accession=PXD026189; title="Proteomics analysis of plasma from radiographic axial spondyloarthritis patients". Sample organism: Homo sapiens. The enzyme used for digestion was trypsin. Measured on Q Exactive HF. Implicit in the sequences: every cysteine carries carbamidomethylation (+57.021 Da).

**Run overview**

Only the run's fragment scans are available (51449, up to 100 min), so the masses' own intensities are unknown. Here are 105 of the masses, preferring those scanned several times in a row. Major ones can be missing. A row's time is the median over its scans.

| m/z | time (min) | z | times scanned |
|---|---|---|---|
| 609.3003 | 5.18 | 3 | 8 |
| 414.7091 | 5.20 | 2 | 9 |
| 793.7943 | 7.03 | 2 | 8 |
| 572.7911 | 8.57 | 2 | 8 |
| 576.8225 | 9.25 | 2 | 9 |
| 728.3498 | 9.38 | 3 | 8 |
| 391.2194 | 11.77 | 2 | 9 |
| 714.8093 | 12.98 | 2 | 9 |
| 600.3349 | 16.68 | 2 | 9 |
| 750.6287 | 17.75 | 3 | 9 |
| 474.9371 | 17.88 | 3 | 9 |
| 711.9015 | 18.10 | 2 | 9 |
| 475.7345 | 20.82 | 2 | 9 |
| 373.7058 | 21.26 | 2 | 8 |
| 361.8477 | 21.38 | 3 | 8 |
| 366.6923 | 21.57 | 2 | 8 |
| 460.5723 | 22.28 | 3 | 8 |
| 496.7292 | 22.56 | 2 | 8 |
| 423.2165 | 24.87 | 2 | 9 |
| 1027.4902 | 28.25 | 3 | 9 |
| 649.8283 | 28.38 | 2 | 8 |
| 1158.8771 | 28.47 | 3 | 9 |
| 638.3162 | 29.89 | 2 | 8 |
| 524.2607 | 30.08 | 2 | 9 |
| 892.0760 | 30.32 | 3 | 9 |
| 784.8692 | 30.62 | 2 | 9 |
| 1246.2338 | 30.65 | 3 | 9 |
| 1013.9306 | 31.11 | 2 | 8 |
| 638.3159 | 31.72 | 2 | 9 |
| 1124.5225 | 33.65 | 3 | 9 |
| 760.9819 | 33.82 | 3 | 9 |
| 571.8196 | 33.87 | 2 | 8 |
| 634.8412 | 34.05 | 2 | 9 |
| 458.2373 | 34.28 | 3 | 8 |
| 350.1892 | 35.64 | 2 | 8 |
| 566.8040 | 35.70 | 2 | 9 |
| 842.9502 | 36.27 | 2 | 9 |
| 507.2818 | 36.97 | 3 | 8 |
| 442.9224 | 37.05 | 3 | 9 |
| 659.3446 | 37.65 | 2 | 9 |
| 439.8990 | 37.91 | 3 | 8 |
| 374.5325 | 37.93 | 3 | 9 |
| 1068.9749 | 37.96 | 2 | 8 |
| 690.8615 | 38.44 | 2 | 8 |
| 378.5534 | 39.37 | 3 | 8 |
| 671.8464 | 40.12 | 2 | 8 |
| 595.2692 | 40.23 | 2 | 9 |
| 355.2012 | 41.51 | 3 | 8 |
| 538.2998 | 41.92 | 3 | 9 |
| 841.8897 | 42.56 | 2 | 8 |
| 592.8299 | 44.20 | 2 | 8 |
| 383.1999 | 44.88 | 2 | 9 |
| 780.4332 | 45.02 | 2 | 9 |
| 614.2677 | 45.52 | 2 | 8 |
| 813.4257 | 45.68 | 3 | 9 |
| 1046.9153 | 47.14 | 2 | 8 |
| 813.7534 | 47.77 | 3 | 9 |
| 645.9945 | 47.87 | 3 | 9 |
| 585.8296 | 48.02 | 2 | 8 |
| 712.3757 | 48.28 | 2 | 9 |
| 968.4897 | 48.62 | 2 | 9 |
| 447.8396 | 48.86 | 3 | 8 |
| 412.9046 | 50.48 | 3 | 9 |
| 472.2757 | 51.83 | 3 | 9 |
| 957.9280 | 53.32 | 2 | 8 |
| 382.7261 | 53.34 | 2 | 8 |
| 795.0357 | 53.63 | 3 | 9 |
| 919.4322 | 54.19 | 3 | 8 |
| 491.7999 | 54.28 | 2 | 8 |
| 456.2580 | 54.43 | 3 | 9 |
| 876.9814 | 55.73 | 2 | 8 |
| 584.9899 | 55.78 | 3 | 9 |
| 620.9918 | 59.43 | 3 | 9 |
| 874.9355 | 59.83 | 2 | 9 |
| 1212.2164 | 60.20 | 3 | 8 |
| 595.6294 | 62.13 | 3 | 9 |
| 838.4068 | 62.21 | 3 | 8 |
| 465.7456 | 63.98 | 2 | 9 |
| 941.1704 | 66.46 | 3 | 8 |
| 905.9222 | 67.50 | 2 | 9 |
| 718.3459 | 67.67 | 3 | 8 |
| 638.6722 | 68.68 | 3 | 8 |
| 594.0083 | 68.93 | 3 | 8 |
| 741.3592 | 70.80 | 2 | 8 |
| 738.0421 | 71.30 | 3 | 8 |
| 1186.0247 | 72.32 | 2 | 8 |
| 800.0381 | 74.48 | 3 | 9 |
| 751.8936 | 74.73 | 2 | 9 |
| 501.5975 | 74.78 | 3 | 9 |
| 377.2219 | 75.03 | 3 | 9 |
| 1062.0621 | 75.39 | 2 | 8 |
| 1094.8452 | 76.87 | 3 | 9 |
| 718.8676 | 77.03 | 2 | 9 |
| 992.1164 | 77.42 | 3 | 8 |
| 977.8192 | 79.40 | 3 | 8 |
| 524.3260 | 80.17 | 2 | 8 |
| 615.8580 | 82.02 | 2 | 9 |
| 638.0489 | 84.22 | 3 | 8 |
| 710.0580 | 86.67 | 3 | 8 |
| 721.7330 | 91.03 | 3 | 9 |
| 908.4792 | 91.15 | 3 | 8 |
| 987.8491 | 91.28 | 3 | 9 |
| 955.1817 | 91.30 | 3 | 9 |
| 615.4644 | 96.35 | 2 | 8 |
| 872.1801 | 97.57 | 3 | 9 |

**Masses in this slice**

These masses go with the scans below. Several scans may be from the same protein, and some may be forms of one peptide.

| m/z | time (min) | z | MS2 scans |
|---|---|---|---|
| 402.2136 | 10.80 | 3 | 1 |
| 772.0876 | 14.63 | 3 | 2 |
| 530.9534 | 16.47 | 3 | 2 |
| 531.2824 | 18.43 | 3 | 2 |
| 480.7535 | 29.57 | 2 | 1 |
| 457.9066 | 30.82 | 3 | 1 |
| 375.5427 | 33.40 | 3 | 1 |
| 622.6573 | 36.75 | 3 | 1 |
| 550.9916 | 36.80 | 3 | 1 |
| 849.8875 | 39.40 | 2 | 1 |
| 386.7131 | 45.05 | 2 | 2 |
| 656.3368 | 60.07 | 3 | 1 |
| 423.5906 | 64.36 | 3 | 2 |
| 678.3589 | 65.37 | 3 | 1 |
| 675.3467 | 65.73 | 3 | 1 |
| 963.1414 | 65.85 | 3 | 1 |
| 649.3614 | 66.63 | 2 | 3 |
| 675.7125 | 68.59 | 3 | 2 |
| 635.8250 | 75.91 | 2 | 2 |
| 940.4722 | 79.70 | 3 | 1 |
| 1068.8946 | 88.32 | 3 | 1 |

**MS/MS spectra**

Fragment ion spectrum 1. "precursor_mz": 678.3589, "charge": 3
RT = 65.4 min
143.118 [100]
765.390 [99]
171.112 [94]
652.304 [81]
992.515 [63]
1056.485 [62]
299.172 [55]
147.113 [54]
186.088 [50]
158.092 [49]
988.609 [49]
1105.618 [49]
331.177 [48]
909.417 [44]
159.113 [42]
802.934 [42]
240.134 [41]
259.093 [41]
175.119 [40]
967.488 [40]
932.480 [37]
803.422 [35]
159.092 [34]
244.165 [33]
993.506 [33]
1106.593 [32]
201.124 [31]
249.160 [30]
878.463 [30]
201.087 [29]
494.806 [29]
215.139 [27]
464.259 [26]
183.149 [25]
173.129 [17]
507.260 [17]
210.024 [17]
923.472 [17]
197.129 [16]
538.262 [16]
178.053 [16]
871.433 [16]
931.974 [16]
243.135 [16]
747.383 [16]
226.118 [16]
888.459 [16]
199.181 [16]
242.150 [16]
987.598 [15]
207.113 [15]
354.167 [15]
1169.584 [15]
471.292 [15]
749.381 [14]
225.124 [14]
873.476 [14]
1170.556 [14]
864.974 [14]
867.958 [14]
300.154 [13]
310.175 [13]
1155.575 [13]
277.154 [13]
Assignment: VAQ(+0.98)ELEEKLNILNNNYK (0.60); VAQELEEKLN(+0.98)ILNNNYK (0.35)
Too few site-determining ions to place the modification firmly.
Protein: Apolipoprotein L1 (APOL1, O14791)
What each peak is under the best match: 147.113: y1; 310.175: y2; 538.262: y4; 652.304: y5; 765.390: y6; 878.463: y7; 992.515: y8; 802.934: y13++; 931.974: y15++; 967.488: y16++; 171.112: b2; 300.154: b3; 1155.575: b10; 923.472: y15-NH3++; 143.118: a2

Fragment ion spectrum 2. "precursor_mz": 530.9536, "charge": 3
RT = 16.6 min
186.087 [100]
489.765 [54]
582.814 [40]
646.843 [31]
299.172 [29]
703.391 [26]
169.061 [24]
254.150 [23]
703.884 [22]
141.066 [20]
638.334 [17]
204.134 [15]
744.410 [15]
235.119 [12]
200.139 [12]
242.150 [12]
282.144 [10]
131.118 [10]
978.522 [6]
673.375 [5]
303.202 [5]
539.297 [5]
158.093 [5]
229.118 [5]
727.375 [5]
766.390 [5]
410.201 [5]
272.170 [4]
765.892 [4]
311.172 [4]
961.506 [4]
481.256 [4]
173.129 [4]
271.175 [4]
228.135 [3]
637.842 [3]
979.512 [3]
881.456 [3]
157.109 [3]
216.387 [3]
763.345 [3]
Assignment: ANLQSVPHASASRPR (0.99)
Protein: Apolipoprotein L1 (APOL1, O14791)
What each peak is: 272.170: y2; 673.375: y6; 744.410: y7; 978.522: y9; 489.765: y9++; 539.297: y10++; 582.814: y11++; 646.843: y12++; 703.391: y13++; 186.087: b2; 299.172: b3; 157.109: y1-H2O; 727.375: y7-NH3; 961.506: y9-NH3; 481.256: y9-NH3++; 637.842: y12-H2O++; 638.334: y12-NH3++; 169.061: b2-NH3; 282.144: b3-NH3; 410.201: b4-NH3; 158.093: a2; 271.175: a3; 200.139: internal-NL-CO; 228.135: internal-NL; 235.119: internal-PH; 242.150: internal-LQ

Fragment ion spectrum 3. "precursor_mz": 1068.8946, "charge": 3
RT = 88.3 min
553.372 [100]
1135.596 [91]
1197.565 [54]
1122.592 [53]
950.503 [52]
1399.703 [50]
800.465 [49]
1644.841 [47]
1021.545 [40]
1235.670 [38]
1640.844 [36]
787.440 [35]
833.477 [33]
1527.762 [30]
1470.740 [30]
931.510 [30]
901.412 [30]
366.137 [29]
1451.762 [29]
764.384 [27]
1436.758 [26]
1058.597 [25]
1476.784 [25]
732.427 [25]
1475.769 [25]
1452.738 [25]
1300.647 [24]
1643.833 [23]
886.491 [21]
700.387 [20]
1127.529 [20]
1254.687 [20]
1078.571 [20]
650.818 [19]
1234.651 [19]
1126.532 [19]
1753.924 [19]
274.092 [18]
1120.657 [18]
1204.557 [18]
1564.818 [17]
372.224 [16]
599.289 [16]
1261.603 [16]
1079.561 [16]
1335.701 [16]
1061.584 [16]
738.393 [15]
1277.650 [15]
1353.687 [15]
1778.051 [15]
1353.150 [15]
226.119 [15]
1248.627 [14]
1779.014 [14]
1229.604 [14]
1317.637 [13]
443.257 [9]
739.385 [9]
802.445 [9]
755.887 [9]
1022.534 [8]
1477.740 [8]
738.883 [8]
Assignment: TVIEVDERGTEAVAGILSEITAYSM(+15.99)PPVIK (0.90)
Protein: Protein Z-dependent protease inhibitor (SERPINA10, Q9UK55)
What each peak is: 553.372: y5; 787.440: y7; 950.503: y8; 1021.545: y9; 1122.592: y10; 1235.670: y11; 1451.762: y13; 1564.818: y14; 443.257: b4; 1229.604: b11; 1300.647: b12; 650.818: b12++; 1399.703: b13; 1470.740: b14; 1527.762: b15; 764.384: b15++; 1640.844: b16; 1753.924: b17; 1452.738: b14-H2O; 755.887: b15-NH3++; 1317.637: b25-H2O++

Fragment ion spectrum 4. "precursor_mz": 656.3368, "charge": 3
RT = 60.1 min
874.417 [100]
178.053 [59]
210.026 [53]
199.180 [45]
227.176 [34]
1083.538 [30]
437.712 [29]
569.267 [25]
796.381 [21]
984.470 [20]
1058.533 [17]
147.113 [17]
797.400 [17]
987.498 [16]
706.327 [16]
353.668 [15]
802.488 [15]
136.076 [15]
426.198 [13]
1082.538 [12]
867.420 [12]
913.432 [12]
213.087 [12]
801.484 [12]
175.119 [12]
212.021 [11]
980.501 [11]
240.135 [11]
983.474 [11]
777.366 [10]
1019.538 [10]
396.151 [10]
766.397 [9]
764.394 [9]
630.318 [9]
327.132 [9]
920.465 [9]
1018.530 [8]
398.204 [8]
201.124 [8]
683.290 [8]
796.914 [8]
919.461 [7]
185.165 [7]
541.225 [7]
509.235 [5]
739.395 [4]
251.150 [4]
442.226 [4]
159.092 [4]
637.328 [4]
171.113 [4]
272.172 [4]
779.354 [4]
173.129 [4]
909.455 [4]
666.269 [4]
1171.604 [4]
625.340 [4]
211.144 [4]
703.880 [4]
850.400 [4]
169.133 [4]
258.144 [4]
Assignment: IPDNVDAALALPAHSYSGR (0.99)
Protein: Vitronectin (VTN, P04004)
What each peak is: 175.119: y1; 569.267: y5; 706.327: y6; 353.668: y6++; 777.366: y7; 874.417: y8; 437.712: y8++; 987.498: y9; 1058.533: y10; 1171.604: y11; 764.394: y15++; 211.144: b2; 796.381: b8; 909.455: b9; 980.501: b10; 779.354: b8-NH3; 327.132: internal-PDN; 426.198: internal-PDNV; 541.225: internal-PDNVD; 136.076: imm(Y)

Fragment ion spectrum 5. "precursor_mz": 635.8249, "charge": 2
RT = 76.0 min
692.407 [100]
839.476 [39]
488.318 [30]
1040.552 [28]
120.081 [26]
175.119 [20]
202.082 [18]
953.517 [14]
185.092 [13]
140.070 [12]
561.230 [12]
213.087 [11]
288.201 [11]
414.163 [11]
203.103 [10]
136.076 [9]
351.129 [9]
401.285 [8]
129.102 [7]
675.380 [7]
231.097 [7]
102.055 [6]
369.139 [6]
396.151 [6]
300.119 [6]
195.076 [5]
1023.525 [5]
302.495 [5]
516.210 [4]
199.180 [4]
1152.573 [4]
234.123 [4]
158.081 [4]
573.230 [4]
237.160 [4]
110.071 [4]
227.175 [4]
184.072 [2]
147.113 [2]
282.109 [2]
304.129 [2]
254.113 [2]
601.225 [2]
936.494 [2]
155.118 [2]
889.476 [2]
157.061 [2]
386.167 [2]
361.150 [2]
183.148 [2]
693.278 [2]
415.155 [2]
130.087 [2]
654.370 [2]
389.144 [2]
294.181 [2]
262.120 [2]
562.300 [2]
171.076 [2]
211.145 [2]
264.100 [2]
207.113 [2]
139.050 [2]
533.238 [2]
Assignment: ETSNFGFSLLR (0.99)
Protein: Protein Z-dependent protease inhibitor (SERPINA10, Q9UK55)
What each peak is: 175.119: y1; 288.201: y2; 401.285: y3; 488.318: y4; 692.407: y6; 839.476: y7; 953.517: y8; 1040.552: y9; 231.097: b2; 675.380: y6-NH3; 936.494: y8-NH3; 1023.525: y9-NH3; 562.300: y10-H2O++; 213.087: b2-H2O; 300.119: b3-H2O; 414.163: b4-H2O; 561.230: b5-H2O; 102.055: a1; 203.103: a2; 184.072: internal-SN-H2O; 199.180: internal-LL-CO; 202.082: internal-SN; 227.175: internal-LL; 234.123: internal-NF-CO; 262.120: internal-NF; 120.081: imm(F)

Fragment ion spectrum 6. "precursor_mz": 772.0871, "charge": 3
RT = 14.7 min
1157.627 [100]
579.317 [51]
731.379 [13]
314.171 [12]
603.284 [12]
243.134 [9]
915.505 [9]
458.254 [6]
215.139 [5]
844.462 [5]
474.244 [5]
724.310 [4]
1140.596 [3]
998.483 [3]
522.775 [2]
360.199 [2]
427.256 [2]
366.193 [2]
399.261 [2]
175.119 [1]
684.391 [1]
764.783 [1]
Assignment: no reliable match

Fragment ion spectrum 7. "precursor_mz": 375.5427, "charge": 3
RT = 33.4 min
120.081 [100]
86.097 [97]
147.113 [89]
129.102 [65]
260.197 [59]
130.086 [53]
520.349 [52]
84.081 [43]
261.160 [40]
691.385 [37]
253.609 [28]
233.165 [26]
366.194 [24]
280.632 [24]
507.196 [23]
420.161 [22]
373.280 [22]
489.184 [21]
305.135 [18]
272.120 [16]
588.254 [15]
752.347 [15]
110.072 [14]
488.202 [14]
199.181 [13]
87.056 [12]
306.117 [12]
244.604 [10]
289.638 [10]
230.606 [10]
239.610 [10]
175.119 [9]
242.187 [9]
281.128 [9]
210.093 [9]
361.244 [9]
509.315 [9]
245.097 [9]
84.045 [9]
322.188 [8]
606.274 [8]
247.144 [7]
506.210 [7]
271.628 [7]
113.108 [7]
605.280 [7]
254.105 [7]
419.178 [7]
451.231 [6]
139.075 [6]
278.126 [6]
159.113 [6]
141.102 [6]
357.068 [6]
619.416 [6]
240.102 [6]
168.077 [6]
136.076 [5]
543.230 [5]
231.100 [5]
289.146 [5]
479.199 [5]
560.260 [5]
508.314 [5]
Assignment: MLSCLFLLK (0.90)
Protein: WAP four-disulfide core domain protein 3 (WFDC3, Q8IUB2)
What each peak is: 147.113: y1; 260.197: y2; 373.280: y3; 520.349: y4; 605.280: b5; 752.347: b6; 129.102: y1-H2O; 130.086: y1-NH3; 242.187: y2-H2O; 233.165: internal-LF-CO; 261.160: internal-LF; 84.081: imm(K-NH3); 86.097: imm(L/I); 120.081: imm(F)

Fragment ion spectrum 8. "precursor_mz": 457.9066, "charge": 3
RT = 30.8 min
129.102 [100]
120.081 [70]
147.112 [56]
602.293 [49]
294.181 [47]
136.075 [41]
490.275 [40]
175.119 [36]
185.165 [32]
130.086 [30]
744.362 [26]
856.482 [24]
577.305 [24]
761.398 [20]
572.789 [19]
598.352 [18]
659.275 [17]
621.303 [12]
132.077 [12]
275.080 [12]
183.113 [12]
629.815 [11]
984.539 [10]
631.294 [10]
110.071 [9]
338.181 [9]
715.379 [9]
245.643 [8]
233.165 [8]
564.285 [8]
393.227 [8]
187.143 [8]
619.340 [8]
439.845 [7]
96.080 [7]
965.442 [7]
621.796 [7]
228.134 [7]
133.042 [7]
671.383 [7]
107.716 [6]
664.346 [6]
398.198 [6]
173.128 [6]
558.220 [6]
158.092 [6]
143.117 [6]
Assignment: INCQGKTYLFK (0.99)
Protein: Vitronectin (VTN, P04004)
What each peak is: 147.112: y1; 294.181: y2; 671.383: y5; 856.482: y7; 984.539: y8; 572.789: y9++; 629.815: y10++; 228.134: b2; 965.442: b8; 129.102: y1-H2O; 130.086: y1-NH3; 564.285: y9-NH3++; 621.303: y10-NH3++; 120.081: imm(F); 133.042: imm(C(cam)); 136.075: imm(Y)

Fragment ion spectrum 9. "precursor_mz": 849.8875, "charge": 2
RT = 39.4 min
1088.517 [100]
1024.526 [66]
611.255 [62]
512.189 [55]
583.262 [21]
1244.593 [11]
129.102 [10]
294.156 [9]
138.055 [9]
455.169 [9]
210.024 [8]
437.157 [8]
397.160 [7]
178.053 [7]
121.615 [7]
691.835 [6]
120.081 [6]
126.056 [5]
Assignment: DW(+15.99)HGVPGQVDAAM(+15.99)AGR (0.25); DW(+15.99)HGVP(+15.99)GQVDAAMAGR (0.10); none of these (0.65)
Too few site-determining ions to place the modification firmly.
Protein: Vitronectin (VTN, P04004), if the peptide is right
What each peak is under the best match: 1088.517: y11; 1244.593: y13; 455.169: b3; 512.189: b4; 611.255: b5; 437.157: b3-H2O; 583.262: a5; 294.156: internal-HGV; 397.160: internal-W(+15.99)HG

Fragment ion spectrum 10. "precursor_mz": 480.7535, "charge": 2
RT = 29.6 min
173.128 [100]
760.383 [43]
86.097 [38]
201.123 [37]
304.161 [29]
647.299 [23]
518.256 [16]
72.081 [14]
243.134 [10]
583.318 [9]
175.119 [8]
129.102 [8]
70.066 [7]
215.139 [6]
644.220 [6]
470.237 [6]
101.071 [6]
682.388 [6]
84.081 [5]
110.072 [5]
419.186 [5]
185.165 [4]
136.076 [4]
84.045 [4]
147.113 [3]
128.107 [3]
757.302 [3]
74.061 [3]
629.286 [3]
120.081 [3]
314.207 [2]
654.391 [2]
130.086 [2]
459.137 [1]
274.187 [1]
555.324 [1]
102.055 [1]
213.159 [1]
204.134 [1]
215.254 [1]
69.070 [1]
Assignment: TVIEVDER (0.99)
Protein: Protein Z-dependent protease inhibitor (SERPINA10, Q9UK55)
What each peak is: 175.119: y1; 304.161: y2; 419.186: y3; 518.256: y4; 647.299: y5; 760.383: y6; 201.123: b2; 314.207: b3; 629.286: y5-H2O; 74.061: a1; 173.128: a2; 185.165: internal-VI-CO; 213.159: internal-VI; 215.139: internal-IE-CO; 243.134: internal-IE; 72.081: imm(V); 84.045: imm(E-H2O); 86.097: imm(L/I); 102.055: imm(E)

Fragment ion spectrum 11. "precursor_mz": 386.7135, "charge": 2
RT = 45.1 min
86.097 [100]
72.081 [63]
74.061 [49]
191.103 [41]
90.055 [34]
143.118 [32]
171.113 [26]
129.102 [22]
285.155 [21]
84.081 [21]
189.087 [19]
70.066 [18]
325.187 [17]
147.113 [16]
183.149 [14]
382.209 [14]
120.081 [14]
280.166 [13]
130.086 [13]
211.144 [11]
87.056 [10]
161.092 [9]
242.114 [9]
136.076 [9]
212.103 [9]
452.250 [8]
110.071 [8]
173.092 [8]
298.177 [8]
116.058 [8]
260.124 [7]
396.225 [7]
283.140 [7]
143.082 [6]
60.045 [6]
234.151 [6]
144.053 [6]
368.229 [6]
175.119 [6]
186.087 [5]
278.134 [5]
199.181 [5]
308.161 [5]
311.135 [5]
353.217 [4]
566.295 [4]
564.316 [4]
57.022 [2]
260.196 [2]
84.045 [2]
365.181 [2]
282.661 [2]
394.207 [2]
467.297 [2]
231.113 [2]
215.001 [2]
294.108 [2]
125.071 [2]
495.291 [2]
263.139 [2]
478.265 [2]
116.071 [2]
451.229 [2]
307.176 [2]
Assignment: VANPLSTA (0.99)
Protein: Angiotensinogen (AGT, P01019)
What each peak is: 90.055: y1; 191.103: y2; 278.134: y3; 171.113: b2; 285.155: b3; 382.209: b4; 495.291: b5; 173.092: y2-H2O; 260.124: y3-H2O; 365.181: b4-NH3; 478.265: b5-NH3; 564.316: b6-H2O; 143.118: a2; 467.297: a5; 161.092: internal-ST-CO; 183.149: internal-PL-CO; 186.087: internal-AN; 189.087: internal-ST; 211.144: internal-PL; 212.103: internal-NP; 280.166: internal-PLS-H2O; 283.140: internal-ANP; 298.177: internal-PLS; 325.187: internal-NPL; 396.225: internal-ANPL; 60.045: imm(S); 70.066: imm(P); 72.081: imm(V); 74.061: imm(T); 86.097: imm(L/I); 87.056: imm(N)

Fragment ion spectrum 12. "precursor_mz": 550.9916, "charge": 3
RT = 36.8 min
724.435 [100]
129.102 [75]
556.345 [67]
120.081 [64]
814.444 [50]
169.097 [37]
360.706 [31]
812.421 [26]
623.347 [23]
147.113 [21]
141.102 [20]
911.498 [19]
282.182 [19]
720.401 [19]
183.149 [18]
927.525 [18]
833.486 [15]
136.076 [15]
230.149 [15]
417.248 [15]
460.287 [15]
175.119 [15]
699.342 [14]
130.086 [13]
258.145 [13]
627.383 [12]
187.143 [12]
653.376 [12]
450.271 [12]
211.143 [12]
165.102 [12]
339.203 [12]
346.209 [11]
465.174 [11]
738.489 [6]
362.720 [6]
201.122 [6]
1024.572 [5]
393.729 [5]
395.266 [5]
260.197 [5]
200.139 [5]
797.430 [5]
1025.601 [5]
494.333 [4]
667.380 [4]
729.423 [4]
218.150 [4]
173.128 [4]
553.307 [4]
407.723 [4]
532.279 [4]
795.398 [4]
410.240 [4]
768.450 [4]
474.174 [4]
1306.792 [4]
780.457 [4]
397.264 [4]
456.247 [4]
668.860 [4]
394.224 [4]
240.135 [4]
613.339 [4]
Assignment: KPKDPTFIPAPIQAK (0.99)
Protein: Angiotensinogen (AGT, P01019)
What each peak is: 147.113: y1; 218.150: y2; 346.209: y3; 230.149: y4++; 556.345: y5; 627.383: y6; 724.435: y7; 362.720: y7++; 667.380: b6; 814.444: b7; 407.723: b7++; 927.525: b8; 1024.572: b9; 653.376: b12++; 129.102: y1-H2O; 130.086: y1-NH3; 200.139: y2-H2O; 201.122: y2-NH3; 797.430: b7-NH3; 141.102: internal-PA-CO; 169.097: internal-PA; 183.149: internal-IP-CO; 211.143: internal-IP; 282.182: internal-IPA; 339.203: internal-PIQ; 410.240: internal-APIQ; 120.081: imm(F)

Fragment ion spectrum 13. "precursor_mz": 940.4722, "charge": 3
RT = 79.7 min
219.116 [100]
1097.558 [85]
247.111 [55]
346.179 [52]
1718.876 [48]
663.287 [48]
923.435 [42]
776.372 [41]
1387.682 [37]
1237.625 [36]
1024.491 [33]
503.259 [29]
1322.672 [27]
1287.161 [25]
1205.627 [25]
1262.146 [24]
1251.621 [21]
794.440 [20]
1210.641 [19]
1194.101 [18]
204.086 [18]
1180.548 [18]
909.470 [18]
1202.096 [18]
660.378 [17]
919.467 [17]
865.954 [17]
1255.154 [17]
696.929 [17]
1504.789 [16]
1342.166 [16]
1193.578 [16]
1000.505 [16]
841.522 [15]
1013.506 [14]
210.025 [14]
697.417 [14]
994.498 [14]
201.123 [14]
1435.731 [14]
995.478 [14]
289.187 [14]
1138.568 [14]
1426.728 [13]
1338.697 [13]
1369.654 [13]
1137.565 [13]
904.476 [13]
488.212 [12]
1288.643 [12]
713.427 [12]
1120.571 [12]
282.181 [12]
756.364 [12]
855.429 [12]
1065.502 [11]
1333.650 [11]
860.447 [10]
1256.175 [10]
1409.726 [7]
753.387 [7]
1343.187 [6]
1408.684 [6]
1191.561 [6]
Assignment: M(+15.99)VVSM(+15.99)TLGLHPWIANIDDTQYLAAK (0.99)
Protein: Beta-Ala-His dipeptidase (CNDP1, Q96KN2)
What each peak is: 289.187: y3; 794.440: y7; 909.470: y8; 1024.491: y9; 1137.565: y10; 1251.621: y11; 1322.672: y12; 1435.731: y13; 1718.876: y15; 1120.571: y20++; 1194.101: y21++; 1237.625: y22++; 1287.161: y23++; 247.111: b2; 346.179: b3; 1013.506: b18++; 201.123: y2-NH3; 919.467: y16-H2O++; 1205.627: y22-CH4SO++; 1255.154: y23-CH4SO++; 282.181: b3-CH4SO; 663.287: b6-H2O; 776.372: b7-H2O; 1504.789: b14-CH4SO; 219.116: a2; 1138.568: y10 isotope

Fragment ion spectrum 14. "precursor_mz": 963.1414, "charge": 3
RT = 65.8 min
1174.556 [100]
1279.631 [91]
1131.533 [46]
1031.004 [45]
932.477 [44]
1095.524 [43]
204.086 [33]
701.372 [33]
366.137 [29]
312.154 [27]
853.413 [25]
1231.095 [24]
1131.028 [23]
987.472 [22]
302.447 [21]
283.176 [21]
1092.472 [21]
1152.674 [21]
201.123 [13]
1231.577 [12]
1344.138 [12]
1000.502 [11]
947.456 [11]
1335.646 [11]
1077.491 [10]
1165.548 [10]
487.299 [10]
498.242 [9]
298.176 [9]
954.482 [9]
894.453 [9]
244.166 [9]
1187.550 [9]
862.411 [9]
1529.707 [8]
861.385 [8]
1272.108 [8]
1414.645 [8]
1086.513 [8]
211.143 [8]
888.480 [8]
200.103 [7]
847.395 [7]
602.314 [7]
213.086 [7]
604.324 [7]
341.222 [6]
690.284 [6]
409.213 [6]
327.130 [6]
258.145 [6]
Assignment: VTEPISAESGEQ(+0.98)VERVNEPSILEMSR (0.50); VTEPISAESGEQVERVN(+0.98)EPSILEMSR (0.35); none of these (0.15)
Too few site-determining ions to place the modification firmly.
Protein: Apolipoprotein L1 (APOL1, O14791)
What each peak is under the best match: 932.477: y8; 894.453: y15++; 987.472: y17++; 1031.004: y18++; 1095.524: y19++; 1131.028: y20++; 1174.556: y21++; 1231.095: y22++; 1279.631: y23++; 853.413: y23+++; 1344.138: y24++; 201.123: b2; 1086.513: y19-H2O++; 1165.548: y21-H2O++; 1335.646: y24-NH3++; 312.154: b3-H2O; 409.213: b4-H2O; 211.143: internal-PI; 298.176: internal-PIS; 1131.533: y20++ isotope

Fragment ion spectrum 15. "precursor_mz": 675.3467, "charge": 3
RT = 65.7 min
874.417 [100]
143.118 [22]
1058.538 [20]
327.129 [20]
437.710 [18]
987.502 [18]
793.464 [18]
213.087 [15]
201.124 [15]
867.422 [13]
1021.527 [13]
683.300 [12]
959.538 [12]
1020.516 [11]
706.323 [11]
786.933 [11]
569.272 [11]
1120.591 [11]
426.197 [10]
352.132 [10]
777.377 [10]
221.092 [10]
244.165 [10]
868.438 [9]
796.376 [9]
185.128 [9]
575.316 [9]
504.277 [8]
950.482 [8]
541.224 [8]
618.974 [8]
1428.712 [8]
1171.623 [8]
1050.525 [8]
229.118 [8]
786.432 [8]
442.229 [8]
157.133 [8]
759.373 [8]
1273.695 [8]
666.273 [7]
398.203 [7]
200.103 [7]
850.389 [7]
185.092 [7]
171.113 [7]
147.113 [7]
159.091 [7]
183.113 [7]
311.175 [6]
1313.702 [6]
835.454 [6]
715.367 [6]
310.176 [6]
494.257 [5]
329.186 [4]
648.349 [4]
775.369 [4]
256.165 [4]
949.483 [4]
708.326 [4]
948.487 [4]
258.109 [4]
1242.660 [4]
Compared with scan 4, this peptide measures about 57.03 Da heavier. Shared peaks include scan 4's y5, y6, y7, y8, y8++, y9, y10 and y11.
Assignment: GIPDNVDAALALPAHSYSGR (0.99)
Protein: Vitronectin (VTN, P04004)
What each peak is: 569.272: y5; 706.323: y6; 777.377: y7; 874.417: y8; 437.710: y8++; 987.502: y9; 494.257: y9++; 1058.538: y10; 1171.623: y11; 1242.660: y12; 1313.702: y13; 1428.712: y14; 171.113: b2; 648.349: y13-H2O++; 948.487: b10-H2O; 1020.516: b11-NH3; 143.118: a2; 256.165: internal-AAL; 258.109: internal-DAA; 327.129: internal-PDN; 426.197: internal-PDNV; 541.224: internal-PDNVD; 949.483: b10-H2O isotope; 1021.527: b11-NH3 isotope

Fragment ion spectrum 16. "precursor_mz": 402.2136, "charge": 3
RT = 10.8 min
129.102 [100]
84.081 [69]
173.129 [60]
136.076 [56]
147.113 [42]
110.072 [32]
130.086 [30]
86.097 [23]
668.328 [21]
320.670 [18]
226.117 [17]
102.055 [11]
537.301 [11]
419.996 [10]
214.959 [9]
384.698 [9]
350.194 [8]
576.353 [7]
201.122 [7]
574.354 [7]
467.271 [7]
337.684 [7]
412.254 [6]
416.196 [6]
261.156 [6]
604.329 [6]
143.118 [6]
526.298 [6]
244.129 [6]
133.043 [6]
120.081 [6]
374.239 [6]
Assignment: RLM(+15.99)NHYINK (0.99)
Protein: Protein Z-dependent protease inhibitor (SERPINA10, Q9UK55)
What each peak is: 147.113: y1; 261.156: y2; 374.239: y3; 537.301: y4; 337.684: y5++; 668.328: b5; 416.196: b6++; 129.102: y1-H2O; 130.086: y1-NH3; 244.129: y2-NH3; 467.271: b4-CH4SO; 604.329: b5-CH4SO; 84.081: imm(K-NH3); 86.097: imm(L/I); 110.072: imm(H); 136.076: imm(Y)

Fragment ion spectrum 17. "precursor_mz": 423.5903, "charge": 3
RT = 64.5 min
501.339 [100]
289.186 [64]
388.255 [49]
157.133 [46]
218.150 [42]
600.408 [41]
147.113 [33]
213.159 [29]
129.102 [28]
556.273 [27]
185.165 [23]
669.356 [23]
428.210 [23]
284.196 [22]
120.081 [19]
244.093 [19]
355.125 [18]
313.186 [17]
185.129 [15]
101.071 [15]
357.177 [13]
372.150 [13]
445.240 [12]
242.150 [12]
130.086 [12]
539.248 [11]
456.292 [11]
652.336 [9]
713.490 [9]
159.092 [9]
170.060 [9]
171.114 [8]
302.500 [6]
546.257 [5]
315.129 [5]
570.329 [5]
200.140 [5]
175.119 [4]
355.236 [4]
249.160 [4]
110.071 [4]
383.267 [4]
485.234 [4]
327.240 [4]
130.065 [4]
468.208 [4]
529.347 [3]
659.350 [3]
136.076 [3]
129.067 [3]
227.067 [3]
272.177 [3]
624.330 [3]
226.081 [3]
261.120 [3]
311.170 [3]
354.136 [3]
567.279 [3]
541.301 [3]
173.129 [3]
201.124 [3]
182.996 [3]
Assignment: ALQDQLVLVAAK (0.99)
Protein: Angiotensinogen (AGT, P01019)
What each peak is: 147.113: y1; 218.150: y2; 289.186: y3; 388.255: y4; 501.339: y5; 600.408: y6; 713.490: y7; 185.129: b2; 313.186: b3; 428.210: b4; 556.273: b5; 669.356: b6; 129.102: y1-H2O; 130.086: y1-NH3; 200.140: y2-H2O; 201.124: y2-NH3; 539.248: b5-NH3; 652.336: b6-NH3; 157.133: a2; 171.114: internal-VA; 185.165: internal-LV-CO; 213.159: internal-LV; 242.150: internal-LQ; 244.093: internal-QD; 284.196: internal-LVA; 355.236: internal-LVAA; 357.177: internal-LQD; 372.150: internal-QDQ; 383.267: internal-VLVA; 485.234: internal-LQDQ; 101.071: imm(Q)

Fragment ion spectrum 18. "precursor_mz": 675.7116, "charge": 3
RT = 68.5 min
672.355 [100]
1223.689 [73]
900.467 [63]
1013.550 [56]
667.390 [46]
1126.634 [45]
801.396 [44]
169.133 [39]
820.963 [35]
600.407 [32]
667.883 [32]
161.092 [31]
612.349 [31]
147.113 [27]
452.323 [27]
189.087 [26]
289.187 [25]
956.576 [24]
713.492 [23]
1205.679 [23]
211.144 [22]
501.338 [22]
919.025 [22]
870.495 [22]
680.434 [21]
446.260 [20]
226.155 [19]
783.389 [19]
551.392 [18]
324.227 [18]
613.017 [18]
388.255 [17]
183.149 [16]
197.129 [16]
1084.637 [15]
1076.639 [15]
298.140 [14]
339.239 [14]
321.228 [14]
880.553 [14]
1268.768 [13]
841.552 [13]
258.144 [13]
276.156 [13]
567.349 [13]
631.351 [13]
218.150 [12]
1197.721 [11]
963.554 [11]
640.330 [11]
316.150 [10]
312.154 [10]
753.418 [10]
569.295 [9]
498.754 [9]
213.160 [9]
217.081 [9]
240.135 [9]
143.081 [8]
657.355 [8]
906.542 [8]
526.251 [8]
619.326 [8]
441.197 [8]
Relative to scan 17, this peptide measures about 756.36 Da heavier. Recurring here: scan 17's y1, y2, y3, y4, y5, y6 and y7.
Assignment: TSPVDEKALQDQLVLVAAK (0.99)
Protein: Angiotensinogen (AGT, P01019)
What each peak is: 147.113: y1; 218.150: y2; 289.187: y3; 388.255: y4; 501.338: y5; 600.407: y6; 713.492: y7; 841.552: y8; 956.576: y9; 1084.637: y10; 1197.721: y11; 1268.768: y12; 820.963: y15++; 870.495: y16++; 919.025: y17++; 613.017: y17+++; 189.087: b2; 161.092: a2; 258.144: a3; 312.154: internal-PVD; 441.197: internal-PVDE; 569.295: internal-PVDEK; 640.330: internal-PVDEKA

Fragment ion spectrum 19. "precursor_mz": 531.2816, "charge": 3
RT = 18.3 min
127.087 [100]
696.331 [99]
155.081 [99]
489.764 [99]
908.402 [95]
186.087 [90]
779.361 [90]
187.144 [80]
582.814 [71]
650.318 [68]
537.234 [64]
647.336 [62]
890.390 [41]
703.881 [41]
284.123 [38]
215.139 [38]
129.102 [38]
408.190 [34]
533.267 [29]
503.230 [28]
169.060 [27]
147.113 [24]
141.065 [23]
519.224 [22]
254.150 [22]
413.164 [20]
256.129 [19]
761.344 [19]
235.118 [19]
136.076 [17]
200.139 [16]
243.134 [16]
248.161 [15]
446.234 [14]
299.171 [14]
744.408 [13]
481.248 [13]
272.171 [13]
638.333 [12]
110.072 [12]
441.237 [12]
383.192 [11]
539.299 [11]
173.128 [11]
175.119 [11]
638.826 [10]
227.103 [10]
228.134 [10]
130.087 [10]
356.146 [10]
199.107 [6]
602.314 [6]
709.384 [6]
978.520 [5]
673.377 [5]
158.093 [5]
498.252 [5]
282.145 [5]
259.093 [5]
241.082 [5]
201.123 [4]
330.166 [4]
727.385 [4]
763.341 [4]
Compared with scan 2, the neutral mass is about 0.98 Da heavier. The peaks in common include scan 2's b3, y2, y6, y7, y9, y9++, y10++ and y11++. Moved by the same mass, divided by the ion's charge: that scan's y12++ to 647.336, y13++ to 703.881.
Assignment: ANLQ(+0.98)SVPHASASRPR (0.99)
Protein: Apolipoprotein L1 (APOL1, O14791)
What each peak is: 175.119: y1; 272.171: y2; 673.377: y6; 744.408: y7; 441.237: y8++; 978.520: y9; 489.764: y9++; 539.299: y10++; 582.814: y11++; 647.336: y12++; 703.881: y13++; 186.087: b2; 299.171: b3; 727.385: y7-NH3; 481.248: y9-NH3++; 638.333: y12-H2O++; 638.826: y12-NH3++; 169.060: b2-NH3; 282.145: b3-NH3; 158.093: a2; 330.166: internal-LQ(+0.98)S; 110.072: imm(H)

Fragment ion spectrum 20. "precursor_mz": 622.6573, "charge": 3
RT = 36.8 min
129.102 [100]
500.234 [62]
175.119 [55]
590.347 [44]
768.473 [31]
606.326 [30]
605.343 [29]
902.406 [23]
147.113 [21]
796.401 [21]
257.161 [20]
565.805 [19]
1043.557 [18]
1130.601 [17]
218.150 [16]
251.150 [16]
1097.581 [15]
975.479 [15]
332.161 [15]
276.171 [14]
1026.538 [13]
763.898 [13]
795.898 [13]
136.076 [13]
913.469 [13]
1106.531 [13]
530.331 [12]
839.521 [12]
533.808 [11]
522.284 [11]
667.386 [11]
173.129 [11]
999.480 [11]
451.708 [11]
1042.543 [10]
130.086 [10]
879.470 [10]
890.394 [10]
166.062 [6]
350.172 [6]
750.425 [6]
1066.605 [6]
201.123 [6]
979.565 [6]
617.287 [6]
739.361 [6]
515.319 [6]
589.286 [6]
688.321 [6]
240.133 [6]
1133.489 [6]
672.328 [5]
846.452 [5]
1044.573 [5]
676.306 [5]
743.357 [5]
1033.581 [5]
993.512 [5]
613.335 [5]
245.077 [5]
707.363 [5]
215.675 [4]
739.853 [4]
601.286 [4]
Assignment: FKLDQKYEM(+15.99)HELLR (0.90)
Protein: Protein Z-dependent protease inhibitor (SERPINA10, Q9UK55)
What each peak is: 175.119: y1; 530.331: y4; 667.386: y5; 1106.531: y8; 739.361: y11++; 795.898: y12++; 276.171: b2; 750.425: y6-CH4SO; 796.401: y6-H2O; 879.470: y7-CH4SO; 707.363: y11-CH4SO++; 763.898: y12-CH4SO++; 136.076: imm(Y)

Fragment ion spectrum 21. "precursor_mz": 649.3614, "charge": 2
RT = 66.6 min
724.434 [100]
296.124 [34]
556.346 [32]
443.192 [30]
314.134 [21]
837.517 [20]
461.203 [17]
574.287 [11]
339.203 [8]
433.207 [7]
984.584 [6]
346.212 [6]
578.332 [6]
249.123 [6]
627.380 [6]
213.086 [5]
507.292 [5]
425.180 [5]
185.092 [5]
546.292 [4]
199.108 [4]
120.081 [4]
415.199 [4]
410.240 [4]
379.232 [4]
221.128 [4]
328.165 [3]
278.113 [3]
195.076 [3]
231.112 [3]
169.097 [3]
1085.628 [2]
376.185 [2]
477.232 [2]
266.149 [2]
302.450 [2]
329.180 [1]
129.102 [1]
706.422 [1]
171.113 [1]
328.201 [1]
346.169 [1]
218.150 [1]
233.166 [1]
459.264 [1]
Relative to scan 12, the neutral mass is about 353.24 Da lighter. Shared peaks include scan 12's y2, y3, y5, y6 and y7. Moved by the same mass: scan 12's b6 to 314.134 (b3 here), b7 to 461.203 (b4 here), b8 to 574.287 (b5 here).
Assignment: DPTFIPAPIQAK (0.99)
Protein: Angiotensinogen (AGT, P01019)
What each peak is: 218.150: y2; 346.212: y3; 556.346: y5; 627.380: y6; 724.434: y7; 837.517: y8; 984.584: y9; 1085.628: y10; 213.086: b2; 314.134: b3; 461.203: b4; 574.287: b5; 129.102: y1-H2O; 329.180: y3-NH3; 195.076: b2-H2O; 296.124: b3-H2O; 443.192: b4-H2O; 185.092: a2; 433.207: a4; 546.292: a5; 169.097: internal-PA; 171.113: internal-PT-CO; 199.108: internal-PT; 221.128: internal-TF-CO; 231.112: internal-TF-H2O; 249.123: internal-TF; 266.149: internal-PAP; 339.203: internal-PIQ; 379.232: internal-IPAP; 410.240: internal-APIQ; 507.292: internal-PAPIQ; 578.332: internal-PAPIQA; 120.081: imm(F)

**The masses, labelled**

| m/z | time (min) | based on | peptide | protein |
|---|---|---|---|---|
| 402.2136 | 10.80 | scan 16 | RLM(+15.99)NHYINK | SERPINA10 |
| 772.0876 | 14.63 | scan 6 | unlabelled | - |
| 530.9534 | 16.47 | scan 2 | ANLQSVPHASASRPR | APOL1 |
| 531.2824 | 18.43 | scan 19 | ANLQ(+0.98)SVPHASASRPR | APOL1 |
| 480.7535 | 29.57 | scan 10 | TVIEVDER | SERPINA10 |
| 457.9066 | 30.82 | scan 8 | INCQGKTYLFK | VTN |
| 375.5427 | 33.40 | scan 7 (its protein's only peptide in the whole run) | MLSCLFLLK | WFDC3 (rests on one peptide) |
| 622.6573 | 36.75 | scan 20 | FKLDQKYEM(+15.99)HELLR | SERPINA10 |
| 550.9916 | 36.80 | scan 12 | KPKDPTFIPAPIQAK | AGT |
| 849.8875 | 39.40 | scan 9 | DW(+15.99)HGVPGQVDAAM(+15.99)AGR (only a guess) | VTN, if the peptide is right |
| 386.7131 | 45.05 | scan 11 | VANPLSTA | AGT |
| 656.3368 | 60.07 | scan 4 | IPDNVDAALALPAHSYSGR | VTN |
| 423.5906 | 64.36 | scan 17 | ALQDQLVLVAAK | AGT |
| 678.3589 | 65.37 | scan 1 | VAQ(+0.98)ELEEKLNILNNNYK (site uncertain) | APOL1 |
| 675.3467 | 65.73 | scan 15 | GIPDNVDAALALPAHSYSGR | VTN |
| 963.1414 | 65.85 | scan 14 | VTEPISAESGEQ(+0.98)VERVNEPSILEMSR (site uncertain) | APOL1 |
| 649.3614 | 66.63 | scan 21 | DPTFIPAPIQAK | AGT |
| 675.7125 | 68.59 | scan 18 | TSPVDEKALQDQLVLVAAK | AGT |
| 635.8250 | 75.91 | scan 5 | ETSNFGFSLLR | SERPINA10 |
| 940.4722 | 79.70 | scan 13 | M(+15.99)VVSM(+15.99)TLGLHPWIANIDDTQYLAAK | CNDP1 |
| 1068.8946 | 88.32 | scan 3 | TVIEVDERGTEAVAGILSEITAYSM(+15.99)PPVIK | SERPINA10 |

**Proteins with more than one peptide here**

- Scans 1, 2, 14 and 19: 3 peptides of Apolipoprotein L1 (APOL1, O14791). These scans cover residues 291-331 and 374-390 of its 398 residues.
- Scans 3, 5, 10, 16 and 20: 5 peptides of Protein Z-dependent protease inhibitor (SERPINA10, Q9UK55). These scans cover residues 78-88, 203-211, 340-353 and 386-415 of its 444 residues.
- Scans 4, 8 and 15: 3 peptides of Vitronectin (VTN, P04004). These scans cover residues 213-223 and 249-268 of its 478 residues. Scan 9 may belong here too.
- Scans 11, 12, 17, 18 and 21: 5 peptides of Angiotensinogen (AGT, P01019). These scans cover residues 52-85 and 469-476 of its 476 residues.